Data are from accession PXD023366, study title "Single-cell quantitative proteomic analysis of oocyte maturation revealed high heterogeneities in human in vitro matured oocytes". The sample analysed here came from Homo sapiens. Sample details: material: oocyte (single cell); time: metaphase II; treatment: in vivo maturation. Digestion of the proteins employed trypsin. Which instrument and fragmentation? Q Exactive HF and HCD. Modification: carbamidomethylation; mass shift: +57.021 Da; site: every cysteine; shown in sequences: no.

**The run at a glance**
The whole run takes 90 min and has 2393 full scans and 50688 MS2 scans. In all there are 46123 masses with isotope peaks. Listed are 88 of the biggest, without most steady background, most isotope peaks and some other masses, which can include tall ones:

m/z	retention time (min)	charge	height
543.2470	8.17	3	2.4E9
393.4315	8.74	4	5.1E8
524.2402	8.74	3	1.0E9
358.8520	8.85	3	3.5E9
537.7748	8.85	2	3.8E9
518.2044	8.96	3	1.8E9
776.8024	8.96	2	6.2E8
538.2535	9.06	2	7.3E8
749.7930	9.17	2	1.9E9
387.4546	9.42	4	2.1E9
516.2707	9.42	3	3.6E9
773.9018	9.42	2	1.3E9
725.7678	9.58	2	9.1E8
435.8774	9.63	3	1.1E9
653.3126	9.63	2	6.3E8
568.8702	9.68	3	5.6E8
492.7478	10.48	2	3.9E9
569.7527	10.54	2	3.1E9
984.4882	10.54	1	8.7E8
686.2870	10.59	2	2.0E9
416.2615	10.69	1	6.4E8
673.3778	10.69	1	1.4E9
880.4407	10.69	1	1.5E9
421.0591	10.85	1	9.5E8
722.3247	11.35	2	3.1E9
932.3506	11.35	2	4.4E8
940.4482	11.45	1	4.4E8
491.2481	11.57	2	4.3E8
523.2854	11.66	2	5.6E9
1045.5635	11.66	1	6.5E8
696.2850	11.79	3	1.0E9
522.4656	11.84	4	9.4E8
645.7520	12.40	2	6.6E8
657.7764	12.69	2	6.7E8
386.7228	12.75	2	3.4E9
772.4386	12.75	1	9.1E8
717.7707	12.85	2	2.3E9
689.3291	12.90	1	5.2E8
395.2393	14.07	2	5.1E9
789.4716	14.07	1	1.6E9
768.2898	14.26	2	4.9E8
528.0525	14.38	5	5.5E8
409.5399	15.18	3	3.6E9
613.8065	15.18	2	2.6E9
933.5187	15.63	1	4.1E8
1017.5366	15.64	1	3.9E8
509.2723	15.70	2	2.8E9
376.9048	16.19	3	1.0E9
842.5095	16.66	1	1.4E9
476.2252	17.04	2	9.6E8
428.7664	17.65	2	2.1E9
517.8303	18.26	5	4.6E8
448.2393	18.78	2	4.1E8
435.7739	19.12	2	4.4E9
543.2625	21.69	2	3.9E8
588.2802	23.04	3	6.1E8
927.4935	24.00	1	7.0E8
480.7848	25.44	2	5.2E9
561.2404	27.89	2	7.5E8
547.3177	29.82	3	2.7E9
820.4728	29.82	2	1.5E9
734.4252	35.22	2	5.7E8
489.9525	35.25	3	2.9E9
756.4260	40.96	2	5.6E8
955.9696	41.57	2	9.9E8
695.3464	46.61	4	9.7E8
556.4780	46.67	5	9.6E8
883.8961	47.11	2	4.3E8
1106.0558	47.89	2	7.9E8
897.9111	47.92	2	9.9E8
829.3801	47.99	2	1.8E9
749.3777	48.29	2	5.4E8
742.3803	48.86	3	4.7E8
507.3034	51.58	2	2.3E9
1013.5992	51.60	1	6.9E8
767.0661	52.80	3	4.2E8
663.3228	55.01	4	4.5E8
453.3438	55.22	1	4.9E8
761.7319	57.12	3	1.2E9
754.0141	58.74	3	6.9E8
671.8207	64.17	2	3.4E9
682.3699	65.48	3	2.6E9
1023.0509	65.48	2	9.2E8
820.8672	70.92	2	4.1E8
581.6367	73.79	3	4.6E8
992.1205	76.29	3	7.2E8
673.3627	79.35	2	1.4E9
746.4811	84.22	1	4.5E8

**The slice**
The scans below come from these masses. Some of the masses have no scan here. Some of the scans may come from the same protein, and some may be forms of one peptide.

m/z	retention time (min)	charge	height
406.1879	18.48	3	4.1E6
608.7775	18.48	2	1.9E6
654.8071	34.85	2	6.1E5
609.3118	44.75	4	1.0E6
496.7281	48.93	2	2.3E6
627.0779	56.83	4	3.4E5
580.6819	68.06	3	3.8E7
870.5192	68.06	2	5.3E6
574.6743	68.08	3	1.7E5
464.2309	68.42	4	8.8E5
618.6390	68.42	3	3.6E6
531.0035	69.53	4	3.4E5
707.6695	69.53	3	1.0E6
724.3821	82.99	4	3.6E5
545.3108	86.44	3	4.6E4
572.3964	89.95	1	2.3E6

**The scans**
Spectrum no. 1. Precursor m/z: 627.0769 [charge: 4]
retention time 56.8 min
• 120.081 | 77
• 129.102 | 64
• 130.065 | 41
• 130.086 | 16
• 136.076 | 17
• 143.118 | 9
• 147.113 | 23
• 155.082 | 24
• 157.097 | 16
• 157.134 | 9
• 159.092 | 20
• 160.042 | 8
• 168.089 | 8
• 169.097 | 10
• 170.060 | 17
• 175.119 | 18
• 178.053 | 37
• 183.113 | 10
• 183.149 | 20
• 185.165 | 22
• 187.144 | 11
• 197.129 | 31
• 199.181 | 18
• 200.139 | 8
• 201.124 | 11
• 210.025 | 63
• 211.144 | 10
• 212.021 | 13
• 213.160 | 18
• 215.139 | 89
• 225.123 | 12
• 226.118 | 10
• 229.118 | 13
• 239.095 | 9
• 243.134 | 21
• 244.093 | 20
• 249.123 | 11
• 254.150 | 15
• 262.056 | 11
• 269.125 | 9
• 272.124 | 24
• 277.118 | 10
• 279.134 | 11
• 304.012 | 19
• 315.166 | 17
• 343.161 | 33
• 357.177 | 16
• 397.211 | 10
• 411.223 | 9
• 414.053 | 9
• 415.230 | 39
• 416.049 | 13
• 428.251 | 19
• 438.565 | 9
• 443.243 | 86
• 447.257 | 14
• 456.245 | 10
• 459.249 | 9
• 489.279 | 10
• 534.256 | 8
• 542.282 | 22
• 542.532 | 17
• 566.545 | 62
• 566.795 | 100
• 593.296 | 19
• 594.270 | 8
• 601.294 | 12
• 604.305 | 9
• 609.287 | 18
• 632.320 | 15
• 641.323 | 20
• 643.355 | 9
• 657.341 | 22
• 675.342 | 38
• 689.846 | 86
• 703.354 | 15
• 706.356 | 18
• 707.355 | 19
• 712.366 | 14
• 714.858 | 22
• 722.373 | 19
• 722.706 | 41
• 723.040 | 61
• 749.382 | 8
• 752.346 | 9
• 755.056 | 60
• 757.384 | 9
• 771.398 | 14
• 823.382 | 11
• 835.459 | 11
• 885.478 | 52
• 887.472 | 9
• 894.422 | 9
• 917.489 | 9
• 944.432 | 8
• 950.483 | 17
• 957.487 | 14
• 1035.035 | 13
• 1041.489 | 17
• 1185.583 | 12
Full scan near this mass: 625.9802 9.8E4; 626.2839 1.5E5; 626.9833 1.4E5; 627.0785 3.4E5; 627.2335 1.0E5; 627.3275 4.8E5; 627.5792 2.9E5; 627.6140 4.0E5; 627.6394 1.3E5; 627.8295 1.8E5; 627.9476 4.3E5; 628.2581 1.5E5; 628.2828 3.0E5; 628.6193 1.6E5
Peak assignments:
147.113 y1
489.279 y4
604.305 y5
675.342 y6
885.478 y8
443.243 y8++
1185.583 y11
593.296 y11++
657.341 y12++
438.565 y12+++
714.858 y13++
771.398 y14++
1035.035 y19++
722.706 y20+++
542.282 y20++++
755.056 y21+++
566.545 y21++++
243.134 b2
722.373 b7
129.102 y1-H2O
130.086 y1-NH3
315.166 y3-H2O
225.123 b2-H2O
215.139 a2
254.150 int. PGV
397.211 int. DPLA
609.287 int. PPGVEE
542.532 y20++++ iso1
566.795 y21++++ iso1
723.040 y20+++ iso1
Best match: ELPPGVEELLN[Deamidated]KGQDPLADRGEK
Certainty: near certain, 99%
Other possibilities: none in contention
Protein: Major vault protein (MVP, Q14764)

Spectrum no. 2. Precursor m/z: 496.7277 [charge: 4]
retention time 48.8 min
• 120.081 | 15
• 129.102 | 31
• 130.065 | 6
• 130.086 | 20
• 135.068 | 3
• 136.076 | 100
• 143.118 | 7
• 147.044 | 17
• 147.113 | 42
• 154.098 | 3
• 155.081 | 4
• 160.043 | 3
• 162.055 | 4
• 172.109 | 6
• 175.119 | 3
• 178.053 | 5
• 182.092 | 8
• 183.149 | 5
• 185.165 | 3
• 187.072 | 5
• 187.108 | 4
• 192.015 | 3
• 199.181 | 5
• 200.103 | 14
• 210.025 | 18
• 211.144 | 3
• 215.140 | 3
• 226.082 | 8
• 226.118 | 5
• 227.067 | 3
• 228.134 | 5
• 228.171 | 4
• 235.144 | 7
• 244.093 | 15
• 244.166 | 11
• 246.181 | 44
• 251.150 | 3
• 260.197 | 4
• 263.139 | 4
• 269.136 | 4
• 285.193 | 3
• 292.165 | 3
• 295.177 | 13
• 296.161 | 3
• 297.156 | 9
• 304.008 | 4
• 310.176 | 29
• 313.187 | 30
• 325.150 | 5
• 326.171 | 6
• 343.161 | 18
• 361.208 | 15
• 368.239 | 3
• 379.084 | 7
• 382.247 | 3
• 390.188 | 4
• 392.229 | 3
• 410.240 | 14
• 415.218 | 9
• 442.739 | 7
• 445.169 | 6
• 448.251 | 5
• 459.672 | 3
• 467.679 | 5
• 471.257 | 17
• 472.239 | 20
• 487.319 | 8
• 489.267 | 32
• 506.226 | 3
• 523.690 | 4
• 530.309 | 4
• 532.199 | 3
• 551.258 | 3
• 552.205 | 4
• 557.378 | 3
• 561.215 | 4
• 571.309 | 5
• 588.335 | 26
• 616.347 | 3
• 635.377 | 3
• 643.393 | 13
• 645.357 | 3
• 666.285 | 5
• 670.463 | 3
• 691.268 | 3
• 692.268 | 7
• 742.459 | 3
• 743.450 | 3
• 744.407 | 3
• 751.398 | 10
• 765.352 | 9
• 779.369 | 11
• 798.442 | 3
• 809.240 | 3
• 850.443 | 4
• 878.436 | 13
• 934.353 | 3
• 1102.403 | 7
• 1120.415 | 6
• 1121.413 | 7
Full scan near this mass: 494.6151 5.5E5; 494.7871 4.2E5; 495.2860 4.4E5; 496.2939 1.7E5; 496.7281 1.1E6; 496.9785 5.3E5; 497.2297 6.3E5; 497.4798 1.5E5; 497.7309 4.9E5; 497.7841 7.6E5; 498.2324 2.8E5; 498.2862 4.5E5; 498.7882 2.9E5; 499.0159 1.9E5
Peak assignments:
147.113 y1
246.181 y2
361.208 y3
489.267 y4
588.335 y5
751.398 y6
200.103 b2
313.187 b3
410.240 b4
691.268 b6
934.353 b8
1120.415 b10
129.102 y1-H2O
130.086 y1-NH3
228.171 y2-H2O
471.257 y4-H2O
472.239 y4-NH3
571.309 y5-NH3
182.092 b2-H2O
295.177 b3-H2O
296.161 b3-NH3
392.229 b4-H2O
1102.403 b10-H2O
172.109 a2
285.193 a3
382.247 a4
183.149 int. IP-CO
187.072 int. EG
211.144 int. IP
226.082 int. EN-H2O
228.134 int. VQ
235.144 int. YV-CO
244.093 int. EN
263.139 int. YV
343.161 int. VQD
379.084 int. PLD[Cation:Fe]
506.226 int. YVQD
136.076 imm Y
1121.413 b10 iso1
Best match: QAIPLDENEGIYVQDVK and an iron(III) ion in place of three protons (+52.911 Da), position not fixed by the fragments
Certainty: very likely, 90%
Other possibilities: none in contention
Protein: Major vault protein (MVP, Q14764)

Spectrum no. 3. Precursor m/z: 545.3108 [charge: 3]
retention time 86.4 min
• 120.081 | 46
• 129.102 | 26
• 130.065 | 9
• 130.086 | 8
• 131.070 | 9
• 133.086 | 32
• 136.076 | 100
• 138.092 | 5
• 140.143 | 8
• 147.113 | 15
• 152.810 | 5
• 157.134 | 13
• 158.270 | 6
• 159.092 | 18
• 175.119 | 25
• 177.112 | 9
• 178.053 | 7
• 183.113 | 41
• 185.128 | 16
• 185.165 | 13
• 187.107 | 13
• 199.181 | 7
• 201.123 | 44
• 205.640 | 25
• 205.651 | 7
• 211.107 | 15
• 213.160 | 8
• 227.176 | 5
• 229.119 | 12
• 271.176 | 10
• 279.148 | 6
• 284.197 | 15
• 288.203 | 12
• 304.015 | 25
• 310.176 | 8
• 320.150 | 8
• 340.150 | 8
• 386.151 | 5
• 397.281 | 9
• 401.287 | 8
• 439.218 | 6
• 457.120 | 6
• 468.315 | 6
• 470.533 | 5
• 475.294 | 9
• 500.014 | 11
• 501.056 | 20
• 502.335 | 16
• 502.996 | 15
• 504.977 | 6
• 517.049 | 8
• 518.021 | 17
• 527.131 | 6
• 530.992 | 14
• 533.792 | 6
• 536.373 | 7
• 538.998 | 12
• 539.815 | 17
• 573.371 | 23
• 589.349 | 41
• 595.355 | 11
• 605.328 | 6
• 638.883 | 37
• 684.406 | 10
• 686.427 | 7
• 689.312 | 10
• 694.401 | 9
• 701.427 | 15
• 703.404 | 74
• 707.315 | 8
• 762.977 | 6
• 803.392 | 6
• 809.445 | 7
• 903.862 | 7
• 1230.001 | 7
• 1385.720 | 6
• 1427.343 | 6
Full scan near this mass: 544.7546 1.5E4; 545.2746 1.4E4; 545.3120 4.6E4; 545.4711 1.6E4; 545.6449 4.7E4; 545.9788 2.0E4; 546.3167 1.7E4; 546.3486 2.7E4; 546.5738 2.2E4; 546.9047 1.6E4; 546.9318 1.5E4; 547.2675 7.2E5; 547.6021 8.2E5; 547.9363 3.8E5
Peak assignments:
175.119 y1
288.203 y2
401.287 y3
502.335 y4
573.371 y5
701.427 y6
539.815 y9++
589.349 y10++
638.883 y11++
703.404 y12++
229.119 b2
707.315 b6
271.176 y2-NH3
684.406 y6-NH3
694.401 y12-H2O++
211.107 b2-H2O
340.150 b3-H2O
439.218 b4-H2O
689.312 b6-H2O
201.123 a2
Best match: EVEVVEIIQATIIR plus a sodium ion in place of a proton (+21.982 Da), site not determined
Certainty: very likely, 90%
Other possibilities: none in contention
Protein: Major vault protein (MVP, Q14764)

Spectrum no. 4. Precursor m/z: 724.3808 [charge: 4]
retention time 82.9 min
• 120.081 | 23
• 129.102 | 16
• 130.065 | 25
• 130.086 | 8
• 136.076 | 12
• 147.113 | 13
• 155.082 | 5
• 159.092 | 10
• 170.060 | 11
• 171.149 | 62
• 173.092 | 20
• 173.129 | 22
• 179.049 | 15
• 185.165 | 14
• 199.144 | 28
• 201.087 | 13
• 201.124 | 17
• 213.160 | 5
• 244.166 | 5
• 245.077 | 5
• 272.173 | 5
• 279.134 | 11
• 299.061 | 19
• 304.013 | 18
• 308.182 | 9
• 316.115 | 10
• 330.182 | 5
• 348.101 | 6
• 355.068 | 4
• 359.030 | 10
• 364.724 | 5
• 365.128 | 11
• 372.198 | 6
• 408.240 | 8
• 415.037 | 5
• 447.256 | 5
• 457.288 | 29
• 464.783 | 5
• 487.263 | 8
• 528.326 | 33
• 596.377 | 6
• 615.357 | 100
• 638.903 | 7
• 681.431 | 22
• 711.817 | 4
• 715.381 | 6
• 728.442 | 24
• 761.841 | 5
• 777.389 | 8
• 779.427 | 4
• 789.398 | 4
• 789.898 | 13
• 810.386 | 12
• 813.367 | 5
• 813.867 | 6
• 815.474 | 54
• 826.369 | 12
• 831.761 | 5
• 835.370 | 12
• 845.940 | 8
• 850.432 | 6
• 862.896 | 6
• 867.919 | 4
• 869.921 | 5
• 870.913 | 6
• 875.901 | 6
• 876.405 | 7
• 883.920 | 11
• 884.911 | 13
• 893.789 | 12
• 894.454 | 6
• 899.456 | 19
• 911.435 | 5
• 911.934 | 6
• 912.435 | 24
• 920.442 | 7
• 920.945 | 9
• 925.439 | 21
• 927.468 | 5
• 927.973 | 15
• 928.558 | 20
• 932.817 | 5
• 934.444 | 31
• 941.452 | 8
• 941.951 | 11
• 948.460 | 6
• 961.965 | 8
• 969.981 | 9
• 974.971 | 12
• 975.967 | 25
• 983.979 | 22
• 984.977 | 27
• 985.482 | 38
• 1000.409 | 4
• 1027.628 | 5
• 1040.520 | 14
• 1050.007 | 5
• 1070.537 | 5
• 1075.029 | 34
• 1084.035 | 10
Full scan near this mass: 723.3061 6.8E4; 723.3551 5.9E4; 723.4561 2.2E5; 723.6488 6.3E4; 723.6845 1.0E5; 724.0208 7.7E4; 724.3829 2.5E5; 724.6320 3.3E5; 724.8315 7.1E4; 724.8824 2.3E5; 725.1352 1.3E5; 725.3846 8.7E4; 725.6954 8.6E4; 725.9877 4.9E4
Peak assignments:
147.113 y1
244.166 y2
457.288 y4
528.326 y5
615.357 y6
308.182 y6++
728.442 y7
364.724 y7++
815.474 y8
408.240 y8++
928.558 y9
464.783 y9++
1027.628 y10
899.456 y25+++
199.144 b2
129.102 y1-H2O
130.086 y1-NH3
171.149 a2
372.198 int. SAGR
120.081 imm F
Best match: VVFGPELVSLGPEEQFTVLSLSAGRPK plus a calcium ion in place of two protons (+37.947 Da), site not determined
Certainty: toss-up, 40%
Other possibilities: none in contention
Protein: Major vault protein (MVP, Q14764), if the peptide is right

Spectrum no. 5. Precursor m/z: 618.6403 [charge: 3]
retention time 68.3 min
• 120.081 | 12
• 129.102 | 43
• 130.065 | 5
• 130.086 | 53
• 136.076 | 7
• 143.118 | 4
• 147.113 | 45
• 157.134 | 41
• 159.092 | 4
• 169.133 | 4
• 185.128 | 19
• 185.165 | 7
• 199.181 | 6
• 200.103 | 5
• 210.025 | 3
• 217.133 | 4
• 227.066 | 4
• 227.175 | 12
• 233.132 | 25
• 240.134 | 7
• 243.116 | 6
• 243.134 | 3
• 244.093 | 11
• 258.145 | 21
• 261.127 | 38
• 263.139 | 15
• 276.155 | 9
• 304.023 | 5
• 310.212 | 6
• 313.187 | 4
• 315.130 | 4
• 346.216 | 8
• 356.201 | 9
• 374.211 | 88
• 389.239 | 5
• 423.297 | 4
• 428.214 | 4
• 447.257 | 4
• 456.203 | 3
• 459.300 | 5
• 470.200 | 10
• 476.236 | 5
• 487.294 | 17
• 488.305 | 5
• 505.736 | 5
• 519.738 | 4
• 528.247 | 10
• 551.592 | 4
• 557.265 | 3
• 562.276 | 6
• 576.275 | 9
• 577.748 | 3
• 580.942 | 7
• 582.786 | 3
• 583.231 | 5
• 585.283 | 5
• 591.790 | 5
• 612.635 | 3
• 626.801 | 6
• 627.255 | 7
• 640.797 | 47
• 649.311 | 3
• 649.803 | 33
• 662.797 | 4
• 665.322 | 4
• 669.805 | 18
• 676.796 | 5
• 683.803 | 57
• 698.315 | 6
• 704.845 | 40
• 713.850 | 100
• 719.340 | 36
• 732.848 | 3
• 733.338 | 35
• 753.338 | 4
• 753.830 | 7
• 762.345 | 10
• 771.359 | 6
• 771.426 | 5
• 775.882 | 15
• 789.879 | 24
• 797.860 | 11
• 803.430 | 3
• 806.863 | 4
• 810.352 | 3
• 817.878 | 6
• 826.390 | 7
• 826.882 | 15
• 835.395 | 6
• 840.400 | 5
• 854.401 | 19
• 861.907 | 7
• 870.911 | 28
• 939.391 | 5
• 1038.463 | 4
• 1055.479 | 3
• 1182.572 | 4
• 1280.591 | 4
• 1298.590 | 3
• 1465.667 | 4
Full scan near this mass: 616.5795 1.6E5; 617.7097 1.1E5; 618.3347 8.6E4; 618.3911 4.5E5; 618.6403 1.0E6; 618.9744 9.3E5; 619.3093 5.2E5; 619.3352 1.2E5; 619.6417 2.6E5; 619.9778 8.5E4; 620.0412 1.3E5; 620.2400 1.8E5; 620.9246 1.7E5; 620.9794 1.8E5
Peak assignments:
147.113 y1
276.155 y2
389.239 y3
488.305 y4
1182.572 y10
591.790 y10++
665.322 y11++
713.850 y12++
771.359 y13++
835.395 y14++
557.265 y14+++
870.911 y15++
580.942 y15+++
185.128 b2
313.187 b3
428.214 b4
1465.667 b13
129.102 y1-H2O
130.086 y1-NH3
258.145 y2-H2O
582.786 y10-H2O++
704.845 y12-H2O++
826.390 y14-H2O++
826.882 y14-NH3++
861.907 y15-H2O++
157.134 a2
612.635 precursor-H2O+++
315.130 int. AQD
120.081 imm F
136.076 imm Y
Best match: LAQDPFPLYPGEVLEK, carrying a calcium ion in place of two protons (+37.947 Da) at an undetermined site
Certainty: very likely, 90%
Other possibilities: none in contention
Protein: Major vault protein (MVP, Q14764)

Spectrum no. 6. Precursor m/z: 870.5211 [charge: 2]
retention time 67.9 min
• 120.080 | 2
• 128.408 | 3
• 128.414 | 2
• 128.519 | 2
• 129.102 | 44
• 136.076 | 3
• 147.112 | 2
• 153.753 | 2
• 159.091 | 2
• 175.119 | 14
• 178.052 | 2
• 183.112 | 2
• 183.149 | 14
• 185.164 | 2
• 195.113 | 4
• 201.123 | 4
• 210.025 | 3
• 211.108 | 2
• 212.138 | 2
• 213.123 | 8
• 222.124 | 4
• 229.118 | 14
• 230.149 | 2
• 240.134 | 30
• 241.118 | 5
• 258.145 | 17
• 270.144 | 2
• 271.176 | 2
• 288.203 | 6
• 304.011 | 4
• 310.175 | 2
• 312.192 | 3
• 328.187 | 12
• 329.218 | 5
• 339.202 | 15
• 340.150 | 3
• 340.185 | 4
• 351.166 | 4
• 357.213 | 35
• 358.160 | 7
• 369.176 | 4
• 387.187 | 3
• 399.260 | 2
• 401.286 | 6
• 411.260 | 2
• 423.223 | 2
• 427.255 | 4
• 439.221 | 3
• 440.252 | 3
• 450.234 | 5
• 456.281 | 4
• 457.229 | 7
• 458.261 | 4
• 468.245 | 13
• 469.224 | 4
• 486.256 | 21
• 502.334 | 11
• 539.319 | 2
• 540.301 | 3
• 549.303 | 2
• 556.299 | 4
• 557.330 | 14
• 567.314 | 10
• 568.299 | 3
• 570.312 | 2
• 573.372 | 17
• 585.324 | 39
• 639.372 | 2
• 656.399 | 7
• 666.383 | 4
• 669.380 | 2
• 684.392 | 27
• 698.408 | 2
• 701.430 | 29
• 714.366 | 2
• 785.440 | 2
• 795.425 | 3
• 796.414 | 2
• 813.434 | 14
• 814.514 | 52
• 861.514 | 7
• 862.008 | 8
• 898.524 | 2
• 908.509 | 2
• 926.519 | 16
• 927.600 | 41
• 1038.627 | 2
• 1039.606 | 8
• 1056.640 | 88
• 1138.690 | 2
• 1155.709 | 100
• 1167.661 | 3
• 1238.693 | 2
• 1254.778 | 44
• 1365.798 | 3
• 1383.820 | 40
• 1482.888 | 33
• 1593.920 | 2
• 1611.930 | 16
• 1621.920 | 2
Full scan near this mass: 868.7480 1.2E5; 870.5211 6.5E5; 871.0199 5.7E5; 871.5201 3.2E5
Against scan 3, this peptide measures about 106.12 Da heavier. The peaks in common include that scan's y1, y2, y3, y4, y5 and y6. Shifted by that mass: that scan's b6 to 813.434 (b7 here).
Peak assignments:
175.119 y1
288.203 y2
401.286 y3
502.334 y4
573.372 y5
701.430 y6
814.514 y7
927.600 y8
1056.640 y9
1155.709 y10
1254.778 y11
1383.820 y12
1482.888 y13
1611.930 y14
258.145 b2
357.213 b3
486.256 b4
585.324 b5
684.392 b6
813.434 b7
926.519 b8
1039.606 b9
1167.661 b10
1238.693 b11
271.176 y2-NH3
1038.627 y9-H2O
1138.690 y10-NH3
1365.798 y12-H2O
1593.920 y14-H2O
240.134 b2-H2O
241.118 b2-NH3
339.202 b3-H2O
340.185 b3-NH3
468.245 b4-H2O
567.314 b5-H2O
568.299 b5-NH3
666.383 b6-H2O
795.425 b7-H2O
796.414 b7-NH3
908.509 b8-H2O
230.149 a2
329.218 a3
458.261 a4
557.330 a5
656.399 a6
785.440 a7
898.524 a8
861.514 precursor-H2O++
862.008 precursor-NH3++
201.123 int. EV-CO
211.108 int. EV-H2O
229.118 int. EV
310.175 int. VEV-H2O
328.187 int. VEV
340.150 int. EVE-H2O
358.160 int. EVE
399.260 int. ATII
427.255 int. VEVV
457.229 int. EVEV
Best match: KEVEVVEIIQATIIR
Certainty: near certain, 99%
Other possibilities: none in contention
Protein: Major vault protein (MVP, Q14764)

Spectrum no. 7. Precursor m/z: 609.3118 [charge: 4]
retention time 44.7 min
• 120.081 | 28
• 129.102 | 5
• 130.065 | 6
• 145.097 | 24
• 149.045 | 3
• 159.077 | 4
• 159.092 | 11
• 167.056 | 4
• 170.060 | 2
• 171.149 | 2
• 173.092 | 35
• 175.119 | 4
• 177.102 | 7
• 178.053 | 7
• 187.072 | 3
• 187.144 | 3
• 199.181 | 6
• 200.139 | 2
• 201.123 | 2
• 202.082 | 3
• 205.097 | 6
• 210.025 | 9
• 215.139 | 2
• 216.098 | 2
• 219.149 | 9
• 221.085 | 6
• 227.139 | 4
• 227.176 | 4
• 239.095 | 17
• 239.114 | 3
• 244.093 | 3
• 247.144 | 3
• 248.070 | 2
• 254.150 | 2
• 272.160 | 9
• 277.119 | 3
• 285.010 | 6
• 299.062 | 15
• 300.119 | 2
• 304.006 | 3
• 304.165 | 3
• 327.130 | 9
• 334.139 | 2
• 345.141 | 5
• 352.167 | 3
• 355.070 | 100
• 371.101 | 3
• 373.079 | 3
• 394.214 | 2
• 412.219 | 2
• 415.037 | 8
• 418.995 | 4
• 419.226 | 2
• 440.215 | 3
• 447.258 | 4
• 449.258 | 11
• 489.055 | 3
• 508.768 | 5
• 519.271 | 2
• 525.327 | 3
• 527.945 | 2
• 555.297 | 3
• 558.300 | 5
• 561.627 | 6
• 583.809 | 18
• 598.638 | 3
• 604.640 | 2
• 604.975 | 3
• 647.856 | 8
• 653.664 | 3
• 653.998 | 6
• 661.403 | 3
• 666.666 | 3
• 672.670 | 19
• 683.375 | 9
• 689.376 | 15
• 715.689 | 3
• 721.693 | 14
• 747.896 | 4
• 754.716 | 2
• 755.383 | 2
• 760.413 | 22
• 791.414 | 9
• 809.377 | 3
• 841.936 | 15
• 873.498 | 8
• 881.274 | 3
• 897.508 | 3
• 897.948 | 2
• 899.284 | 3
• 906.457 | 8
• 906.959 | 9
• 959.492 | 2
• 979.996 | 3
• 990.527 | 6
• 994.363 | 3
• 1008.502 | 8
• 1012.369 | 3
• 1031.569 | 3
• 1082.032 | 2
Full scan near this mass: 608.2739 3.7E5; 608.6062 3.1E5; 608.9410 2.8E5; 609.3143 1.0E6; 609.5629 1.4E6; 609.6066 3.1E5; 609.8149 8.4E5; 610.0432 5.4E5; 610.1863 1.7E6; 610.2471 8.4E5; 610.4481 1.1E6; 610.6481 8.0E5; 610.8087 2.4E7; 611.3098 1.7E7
Peak assignments:
175.119 y1
525.327 y4
897.508 y8
449.258 y8++
555.297 y10++
583.809 y11++
647.856 y12++
683.375 y13++
747.896 y14++
791.414 y15++
527.945 y15+++
841.936 y16++
561.627 y16+++
906.457 y17++
604.640 y17+++
979.996 y18++
653.664 y18+++
1008.502 y19++
672.670 y19+++
754.716 y21+++
173.092 b2
272.160 b3
419.226 b4
1082.032 b21++
721.693 b21+++
897.948 y17-NH3++
254.150 b3-H2O
145.097 a2
304.165 int. VFG
327.130 int. GPDG
334.139 int. GFE
352.167 int. FGF
120.081 imm F
604.975 y17+++ iso1
653.998 y18+++ iso1
906.959 y17++ iso1
Best match: TAVFGFETSEAKGPDGMALPRPR
Certainty: near certain, 99%
Other possibilities: none in contention
Protein: Major vault protein (MVP, Q14764)

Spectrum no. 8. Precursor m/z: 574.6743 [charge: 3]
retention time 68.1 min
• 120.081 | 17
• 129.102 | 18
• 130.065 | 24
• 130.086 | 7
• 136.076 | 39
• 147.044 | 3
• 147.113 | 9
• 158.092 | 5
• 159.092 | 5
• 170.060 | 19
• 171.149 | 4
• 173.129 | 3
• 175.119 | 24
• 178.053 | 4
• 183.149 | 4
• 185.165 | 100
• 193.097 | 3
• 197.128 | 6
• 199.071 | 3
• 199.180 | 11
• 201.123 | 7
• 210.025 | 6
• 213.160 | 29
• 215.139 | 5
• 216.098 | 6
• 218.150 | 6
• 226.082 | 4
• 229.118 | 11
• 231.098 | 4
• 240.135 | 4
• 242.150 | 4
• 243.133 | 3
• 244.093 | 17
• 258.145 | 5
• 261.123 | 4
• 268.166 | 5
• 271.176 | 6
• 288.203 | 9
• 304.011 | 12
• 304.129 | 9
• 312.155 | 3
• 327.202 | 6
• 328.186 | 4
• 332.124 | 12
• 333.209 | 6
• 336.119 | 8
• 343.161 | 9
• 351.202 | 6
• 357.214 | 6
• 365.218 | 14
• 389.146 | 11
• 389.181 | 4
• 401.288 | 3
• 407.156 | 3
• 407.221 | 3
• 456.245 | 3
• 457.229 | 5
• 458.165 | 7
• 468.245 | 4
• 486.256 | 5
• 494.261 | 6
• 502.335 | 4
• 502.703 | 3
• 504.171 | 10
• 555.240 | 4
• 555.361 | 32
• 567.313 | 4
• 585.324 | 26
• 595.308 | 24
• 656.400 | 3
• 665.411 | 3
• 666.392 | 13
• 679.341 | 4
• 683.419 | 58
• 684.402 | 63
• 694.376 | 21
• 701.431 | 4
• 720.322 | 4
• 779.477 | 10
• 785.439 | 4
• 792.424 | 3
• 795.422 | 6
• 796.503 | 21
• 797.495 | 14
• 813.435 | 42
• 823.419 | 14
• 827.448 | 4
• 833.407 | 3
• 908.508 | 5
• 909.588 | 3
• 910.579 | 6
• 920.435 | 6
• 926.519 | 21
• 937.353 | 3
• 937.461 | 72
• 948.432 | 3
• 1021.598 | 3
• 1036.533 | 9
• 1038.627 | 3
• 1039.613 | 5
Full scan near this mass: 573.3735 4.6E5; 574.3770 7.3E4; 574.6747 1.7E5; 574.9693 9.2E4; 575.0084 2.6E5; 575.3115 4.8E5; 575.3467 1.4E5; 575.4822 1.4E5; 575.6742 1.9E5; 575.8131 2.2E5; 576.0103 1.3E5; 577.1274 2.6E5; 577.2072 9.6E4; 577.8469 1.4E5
Peak assignments: none made
Best match: unknown

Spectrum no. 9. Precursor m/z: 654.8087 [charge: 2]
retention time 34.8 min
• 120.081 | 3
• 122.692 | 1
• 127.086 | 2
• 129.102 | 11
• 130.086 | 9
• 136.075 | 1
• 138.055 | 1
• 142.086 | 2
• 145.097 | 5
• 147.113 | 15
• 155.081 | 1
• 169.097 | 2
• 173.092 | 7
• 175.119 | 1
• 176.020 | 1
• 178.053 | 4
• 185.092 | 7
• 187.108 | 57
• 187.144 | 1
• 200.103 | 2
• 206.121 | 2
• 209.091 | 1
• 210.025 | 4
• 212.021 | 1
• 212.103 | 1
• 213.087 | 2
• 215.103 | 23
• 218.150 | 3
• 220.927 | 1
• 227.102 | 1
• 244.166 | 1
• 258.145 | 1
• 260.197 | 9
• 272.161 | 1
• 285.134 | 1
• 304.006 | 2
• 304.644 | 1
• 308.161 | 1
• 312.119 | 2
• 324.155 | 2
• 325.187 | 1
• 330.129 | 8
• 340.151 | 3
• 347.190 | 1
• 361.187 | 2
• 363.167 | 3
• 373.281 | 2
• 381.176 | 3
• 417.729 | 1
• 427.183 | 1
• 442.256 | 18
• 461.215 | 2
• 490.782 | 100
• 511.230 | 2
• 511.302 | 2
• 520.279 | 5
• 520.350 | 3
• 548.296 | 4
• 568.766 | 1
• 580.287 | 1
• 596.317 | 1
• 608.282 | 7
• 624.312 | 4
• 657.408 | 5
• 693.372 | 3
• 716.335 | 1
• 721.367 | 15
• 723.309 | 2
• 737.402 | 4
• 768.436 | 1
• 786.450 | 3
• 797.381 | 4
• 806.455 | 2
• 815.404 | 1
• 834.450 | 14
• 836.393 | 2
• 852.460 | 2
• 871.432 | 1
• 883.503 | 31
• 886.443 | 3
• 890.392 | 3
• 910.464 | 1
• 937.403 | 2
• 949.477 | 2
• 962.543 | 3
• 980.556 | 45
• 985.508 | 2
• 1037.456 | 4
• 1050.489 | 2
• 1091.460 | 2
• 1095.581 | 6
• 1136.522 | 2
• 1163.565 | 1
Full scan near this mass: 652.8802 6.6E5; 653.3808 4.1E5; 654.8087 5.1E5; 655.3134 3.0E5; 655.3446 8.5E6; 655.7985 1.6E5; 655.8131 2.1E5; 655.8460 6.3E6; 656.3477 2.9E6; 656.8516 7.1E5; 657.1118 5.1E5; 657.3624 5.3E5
Peak assignments:
147.113 y1
218.150 y2
347.190 y3
890.392 y8
1037.456 y9
1136.522 y10
568.766 y10++
173.092 b2
272.161 b3
1091.460 b10
129.102 y1-H2O
130.086 y1-NH3
155.081 b2-H2O
145.097 a2
244.166 a3
120.081 imm F
Best match: TAVFGFETSEAK + a sodium ion in place of a proton (+21.982 Da) (site open)
Certainty: toss-up, 40%
Other possibilities: none in contention
Protein: Major vault protein (MVP, Q14764), if the peptide is right

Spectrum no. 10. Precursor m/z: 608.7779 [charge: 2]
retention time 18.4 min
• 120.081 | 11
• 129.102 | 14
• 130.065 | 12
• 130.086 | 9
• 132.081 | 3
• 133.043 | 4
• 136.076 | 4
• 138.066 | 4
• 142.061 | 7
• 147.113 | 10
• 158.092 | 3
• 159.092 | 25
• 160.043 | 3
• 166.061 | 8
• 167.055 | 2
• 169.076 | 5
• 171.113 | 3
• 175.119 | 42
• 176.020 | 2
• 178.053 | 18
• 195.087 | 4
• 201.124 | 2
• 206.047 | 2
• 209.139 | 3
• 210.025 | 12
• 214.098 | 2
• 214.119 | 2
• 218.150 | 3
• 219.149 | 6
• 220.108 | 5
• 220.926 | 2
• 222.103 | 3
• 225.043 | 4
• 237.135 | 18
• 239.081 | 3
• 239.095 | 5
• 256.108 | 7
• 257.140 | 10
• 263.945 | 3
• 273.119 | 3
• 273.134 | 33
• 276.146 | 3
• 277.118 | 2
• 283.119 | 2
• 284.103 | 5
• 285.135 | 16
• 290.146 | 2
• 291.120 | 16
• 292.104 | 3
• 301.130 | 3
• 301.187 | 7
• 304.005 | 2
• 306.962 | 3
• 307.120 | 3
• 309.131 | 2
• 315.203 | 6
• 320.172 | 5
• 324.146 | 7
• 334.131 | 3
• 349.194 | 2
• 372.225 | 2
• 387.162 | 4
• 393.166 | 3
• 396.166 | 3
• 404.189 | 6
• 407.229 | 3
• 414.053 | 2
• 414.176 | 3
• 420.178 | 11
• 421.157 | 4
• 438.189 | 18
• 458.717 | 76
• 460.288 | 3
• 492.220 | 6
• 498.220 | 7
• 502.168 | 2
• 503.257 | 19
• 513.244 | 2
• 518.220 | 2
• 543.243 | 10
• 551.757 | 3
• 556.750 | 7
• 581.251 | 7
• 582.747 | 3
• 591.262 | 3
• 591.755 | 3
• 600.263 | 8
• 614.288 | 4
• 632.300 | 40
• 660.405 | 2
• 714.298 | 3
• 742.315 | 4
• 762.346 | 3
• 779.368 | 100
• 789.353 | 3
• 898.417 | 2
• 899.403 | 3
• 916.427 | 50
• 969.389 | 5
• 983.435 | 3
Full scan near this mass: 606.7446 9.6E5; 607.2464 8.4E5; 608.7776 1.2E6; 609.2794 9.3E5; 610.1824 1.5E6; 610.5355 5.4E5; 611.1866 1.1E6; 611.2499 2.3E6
Peak assignments:
175.119 y1
290.146 y2
404.189 y3
503.257 y4
632.300 y5
779.368 y6
916.427 y7
458.717 y7++
551.757 y8++
301.130 b2
438.189 b3
714.298 b5
158.092 y1-NH3
273.119 y2-NH3
387.162 y3-NH3
614.288 y5-H2O
762.346 y6-NH3
898.417 y7-H2O
899.403 y7-NH3
543.243 y8-NH3++
283.119 b2-H2O
284.103 b2-NH3
420.178 b3-H2O
273.134 a2
600.263 precursor-NH3++
214.119 int. VN
257.140 int. HF-CO
277.118 int. FE
285.135 int. HF
324.146 int. WH
396.166 int. HFE-H2O
414.176 int. HFE
513.244 int. HFEV
120.081 imm F
159.092 imm W
Best match: NWHFEVNDR
Certainty: near certain, 99%
Other possibilities: none in contention
Protein: Major vault protein (MVP, Q14764)

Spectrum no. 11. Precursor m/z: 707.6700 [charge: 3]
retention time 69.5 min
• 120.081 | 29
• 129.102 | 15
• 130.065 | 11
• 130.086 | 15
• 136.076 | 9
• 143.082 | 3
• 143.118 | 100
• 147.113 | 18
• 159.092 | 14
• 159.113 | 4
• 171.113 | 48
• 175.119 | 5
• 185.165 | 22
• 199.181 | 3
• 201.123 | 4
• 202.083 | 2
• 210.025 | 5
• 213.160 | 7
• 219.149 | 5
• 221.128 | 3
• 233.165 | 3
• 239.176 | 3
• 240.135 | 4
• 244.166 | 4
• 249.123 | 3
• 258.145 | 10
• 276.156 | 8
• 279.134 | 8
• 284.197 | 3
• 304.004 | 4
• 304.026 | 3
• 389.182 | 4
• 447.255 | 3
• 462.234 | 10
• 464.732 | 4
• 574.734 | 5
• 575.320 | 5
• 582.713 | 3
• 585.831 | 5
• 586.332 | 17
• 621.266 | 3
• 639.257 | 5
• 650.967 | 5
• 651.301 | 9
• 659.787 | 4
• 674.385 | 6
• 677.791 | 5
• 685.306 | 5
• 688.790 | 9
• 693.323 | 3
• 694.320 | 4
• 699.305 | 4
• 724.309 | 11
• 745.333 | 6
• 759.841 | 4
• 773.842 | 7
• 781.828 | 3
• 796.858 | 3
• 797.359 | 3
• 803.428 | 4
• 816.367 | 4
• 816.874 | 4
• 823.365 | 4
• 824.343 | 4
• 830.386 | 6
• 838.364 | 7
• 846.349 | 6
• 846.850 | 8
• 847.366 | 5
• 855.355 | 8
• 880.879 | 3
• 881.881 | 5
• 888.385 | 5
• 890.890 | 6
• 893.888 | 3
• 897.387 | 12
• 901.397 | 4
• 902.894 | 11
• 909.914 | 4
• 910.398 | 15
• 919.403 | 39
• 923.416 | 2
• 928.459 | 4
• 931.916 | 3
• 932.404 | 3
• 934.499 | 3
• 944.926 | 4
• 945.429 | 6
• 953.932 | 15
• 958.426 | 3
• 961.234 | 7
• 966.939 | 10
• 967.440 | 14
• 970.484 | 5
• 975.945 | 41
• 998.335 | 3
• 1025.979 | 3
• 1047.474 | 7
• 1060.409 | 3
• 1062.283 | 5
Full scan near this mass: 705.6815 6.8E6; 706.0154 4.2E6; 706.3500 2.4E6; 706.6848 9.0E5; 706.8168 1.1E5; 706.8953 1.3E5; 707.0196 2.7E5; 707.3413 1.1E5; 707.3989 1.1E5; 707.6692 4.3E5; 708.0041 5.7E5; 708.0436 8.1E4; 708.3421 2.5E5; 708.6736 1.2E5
Peak assignments:
147.113 y1
276.156 y2
462.234 y3
575.320 y4
674.385 y5
803.428 y6
796.858 y12++
890.890 y14++
919.403 y15++
975.945 y16++
650.967 y16+++
171.113 b2
284.197 b3
129.102 y1-H2O
130.086 y1-NH3
258.145 y2-H2O
838.364 y13-H2O++
881.881 y14-H2O++
910.398 y15-H2O++
966.939 y16-H2O++
967.440 y16-NH3++
143.118 a2
185.165 int. VI-CO
213.160 int. VI
136.076 imm Y
159.092 imm W
651.301 y16+++ iso1
797.359 y12++ iso1
Best match: AVIGSTYMLTQDEVLWEK + a calcium ion in place of two protons (+37.947 Da) (site open)
Certainty: very likely, 90%
Other possibilities: none in contention
Protein: Major vault protein (MVP, Q14764)

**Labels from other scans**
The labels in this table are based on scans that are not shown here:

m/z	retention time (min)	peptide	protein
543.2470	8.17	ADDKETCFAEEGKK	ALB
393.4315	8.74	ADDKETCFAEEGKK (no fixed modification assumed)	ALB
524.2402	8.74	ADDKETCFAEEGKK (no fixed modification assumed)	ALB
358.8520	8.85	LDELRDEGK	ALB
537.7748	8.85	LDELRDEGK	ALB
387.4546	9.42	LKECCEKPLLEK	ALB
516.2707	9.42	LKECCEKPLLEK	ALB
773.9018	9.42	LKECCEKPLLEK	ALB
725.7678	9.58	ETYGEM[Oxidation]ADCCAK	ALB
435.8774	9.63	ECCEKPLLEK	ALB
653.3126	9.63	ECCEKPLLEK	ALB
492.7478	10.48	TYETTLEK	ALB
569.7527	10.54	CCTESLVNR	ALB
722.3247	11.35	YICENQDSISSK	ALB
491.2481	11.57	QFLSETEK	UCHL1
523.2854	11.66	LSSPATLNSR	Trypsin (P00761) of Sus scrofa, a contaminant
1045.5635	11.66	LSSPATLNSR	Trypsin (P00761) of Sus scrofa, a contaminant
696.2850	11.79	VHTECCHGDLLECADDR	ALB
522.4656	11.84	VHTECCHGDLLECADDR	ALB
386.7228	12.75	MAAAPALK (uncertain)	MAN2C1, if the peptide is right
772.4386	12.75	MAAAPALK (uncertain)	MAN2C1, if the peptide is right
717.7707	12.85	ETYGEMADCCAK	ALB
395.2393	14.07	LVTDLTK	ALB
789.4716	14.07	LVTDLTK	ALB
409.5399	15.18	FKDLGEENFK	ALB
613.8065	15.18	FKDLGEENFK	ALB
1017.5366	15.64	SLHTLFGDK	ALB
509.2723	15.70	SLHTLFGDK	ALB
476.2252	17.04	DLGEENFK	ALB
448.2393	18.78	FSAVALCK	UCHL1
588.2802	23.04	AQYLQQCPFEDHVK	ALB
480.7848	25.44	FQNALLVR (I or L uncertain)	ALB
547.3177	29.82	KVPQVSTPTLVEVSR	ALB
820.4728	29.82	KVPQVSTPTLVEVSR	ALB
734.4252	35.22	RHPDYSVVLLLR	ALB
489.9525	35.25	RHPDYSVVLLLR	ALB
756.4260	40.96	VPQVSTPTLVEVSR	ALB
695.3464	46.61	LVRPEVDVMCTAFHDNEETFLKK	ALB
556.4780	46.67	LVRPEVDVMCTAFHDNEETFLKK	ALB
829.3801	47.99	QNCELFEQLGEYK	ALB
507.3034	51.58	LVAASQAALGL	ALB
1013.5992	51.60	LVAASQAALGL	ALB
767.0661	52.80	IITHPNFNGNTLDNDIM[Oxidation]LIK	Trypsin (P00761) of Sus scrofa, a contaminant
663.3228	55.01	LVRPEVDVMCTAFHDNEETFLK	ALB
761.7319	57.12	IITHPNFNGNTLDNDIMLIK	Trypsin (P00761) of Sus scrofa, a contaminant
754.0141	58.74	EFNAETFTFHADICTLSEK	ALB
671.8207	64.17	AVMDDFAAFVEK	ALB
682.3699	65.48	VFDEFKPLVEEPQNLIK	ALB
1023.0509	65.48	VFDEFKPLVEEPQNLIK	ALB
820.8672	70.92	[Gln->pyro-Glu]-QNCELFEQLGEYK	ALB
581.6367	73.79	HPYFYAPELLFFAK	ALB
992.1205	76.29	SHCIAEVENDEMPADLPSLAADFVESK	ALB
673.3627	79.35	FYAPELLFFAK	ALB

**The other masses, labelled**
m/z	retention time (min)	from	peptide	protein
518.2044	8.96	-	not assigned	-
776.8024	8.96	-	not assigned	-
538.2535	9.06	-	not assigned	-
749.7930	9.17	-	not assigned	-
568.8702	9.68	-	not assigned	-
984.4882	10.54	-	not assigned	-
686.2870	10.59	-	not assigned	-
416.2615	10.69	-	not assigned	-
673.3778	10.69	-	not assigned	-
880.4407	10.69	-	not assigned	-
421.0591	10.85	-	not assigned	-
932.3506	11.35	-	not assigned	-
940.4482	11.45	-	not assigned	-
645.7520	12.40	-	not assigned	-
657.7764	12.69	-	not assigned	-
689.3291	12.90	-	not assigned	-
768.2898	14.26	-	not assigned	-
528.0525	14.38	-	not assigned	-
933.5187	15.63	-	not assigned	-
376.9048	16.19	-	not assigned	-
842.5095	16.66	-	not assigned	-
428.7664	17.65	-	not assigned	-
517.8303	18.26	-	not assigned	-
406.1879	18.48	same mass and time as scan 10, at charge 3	NWHFEVNDR	MVP
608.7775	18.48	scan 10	NWHFEVNDR	MVP
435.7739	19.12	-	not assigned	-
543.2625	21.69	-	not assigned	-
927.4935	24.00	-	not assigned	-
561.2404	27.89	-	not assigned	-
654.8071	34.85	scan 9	TAVFGFETSEAK with a sodium ion in place of a proton (+21.982 Da); the site is not settled (only a guess)	MVP, if the peptide is right
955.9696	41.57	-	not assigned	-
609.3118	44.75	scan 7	TAVFGFETSEAKGPDGMALPRPR	MVP
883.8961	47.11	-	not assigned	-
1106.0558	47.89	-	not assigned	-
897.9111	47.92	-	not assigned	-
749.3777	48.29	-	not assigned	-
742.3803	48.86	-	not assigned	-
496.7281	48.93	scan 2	QAIPLDENEGIYVQDVK with an iron(III) ion in place of three protons (+52.911 Da) (unlocalised)	MVP
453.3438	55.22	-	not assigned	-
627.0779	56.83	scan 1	ELPPGVEELLN[Deamidated]KGQDPLADRGEK	MVP
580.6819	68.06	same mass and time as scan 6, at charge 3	KEVEVVEIIQATIIR	MVP
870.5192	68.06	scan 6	KEVEVVEIIQATIIR	MVP
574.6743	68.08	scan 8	not assigned	-
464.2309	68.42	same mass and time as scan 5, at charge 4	LAQDPFPLYPGEVLEK plus a calcium ion in place of two protons (+37.947 Da), site not determined	MVP
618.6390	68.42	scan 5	LAQDPFPLYPGEVLEK and a calcium ion in place of two protons (+37.947 Da), position not fixed by the fragments	MVP
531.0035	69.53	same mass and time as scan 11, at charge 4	AVIGSTYMLTQDEVLWEK with a calcium ion in place of two protons (+37.947 Da); the site is not settled	MVP
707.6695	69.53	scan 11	AVIGSTYMLTQDEVLWEK plus a calcium ion in place of two protons (+37.947 Da), site not determined	MVP
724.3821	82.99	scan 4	VVFGPELVSLGPEEQFTVLSLSAGRPK with a calcium ion in place of two protons (+37.947 Da); the site is not settled (only a guess)	MVP, if the peptide is right
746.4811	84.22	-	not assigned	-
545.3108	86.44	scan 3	EVEVVEIIQATIIR and a sodium ion in place of a proton (+21.982 Da), position not fixed by the fragments	MVP
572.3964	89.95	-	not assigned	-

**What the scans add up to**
- Scans 1, 2, 3, 5, 6, 7, 10 and 11: 8 peptides of Major vault protein (MVP, Q14764). These scans cover residues 92-107, 155-169, 378-394, 400-440, 544-552 and 601-623 of its 893 residues. Scans 4 and 9 may belong here too.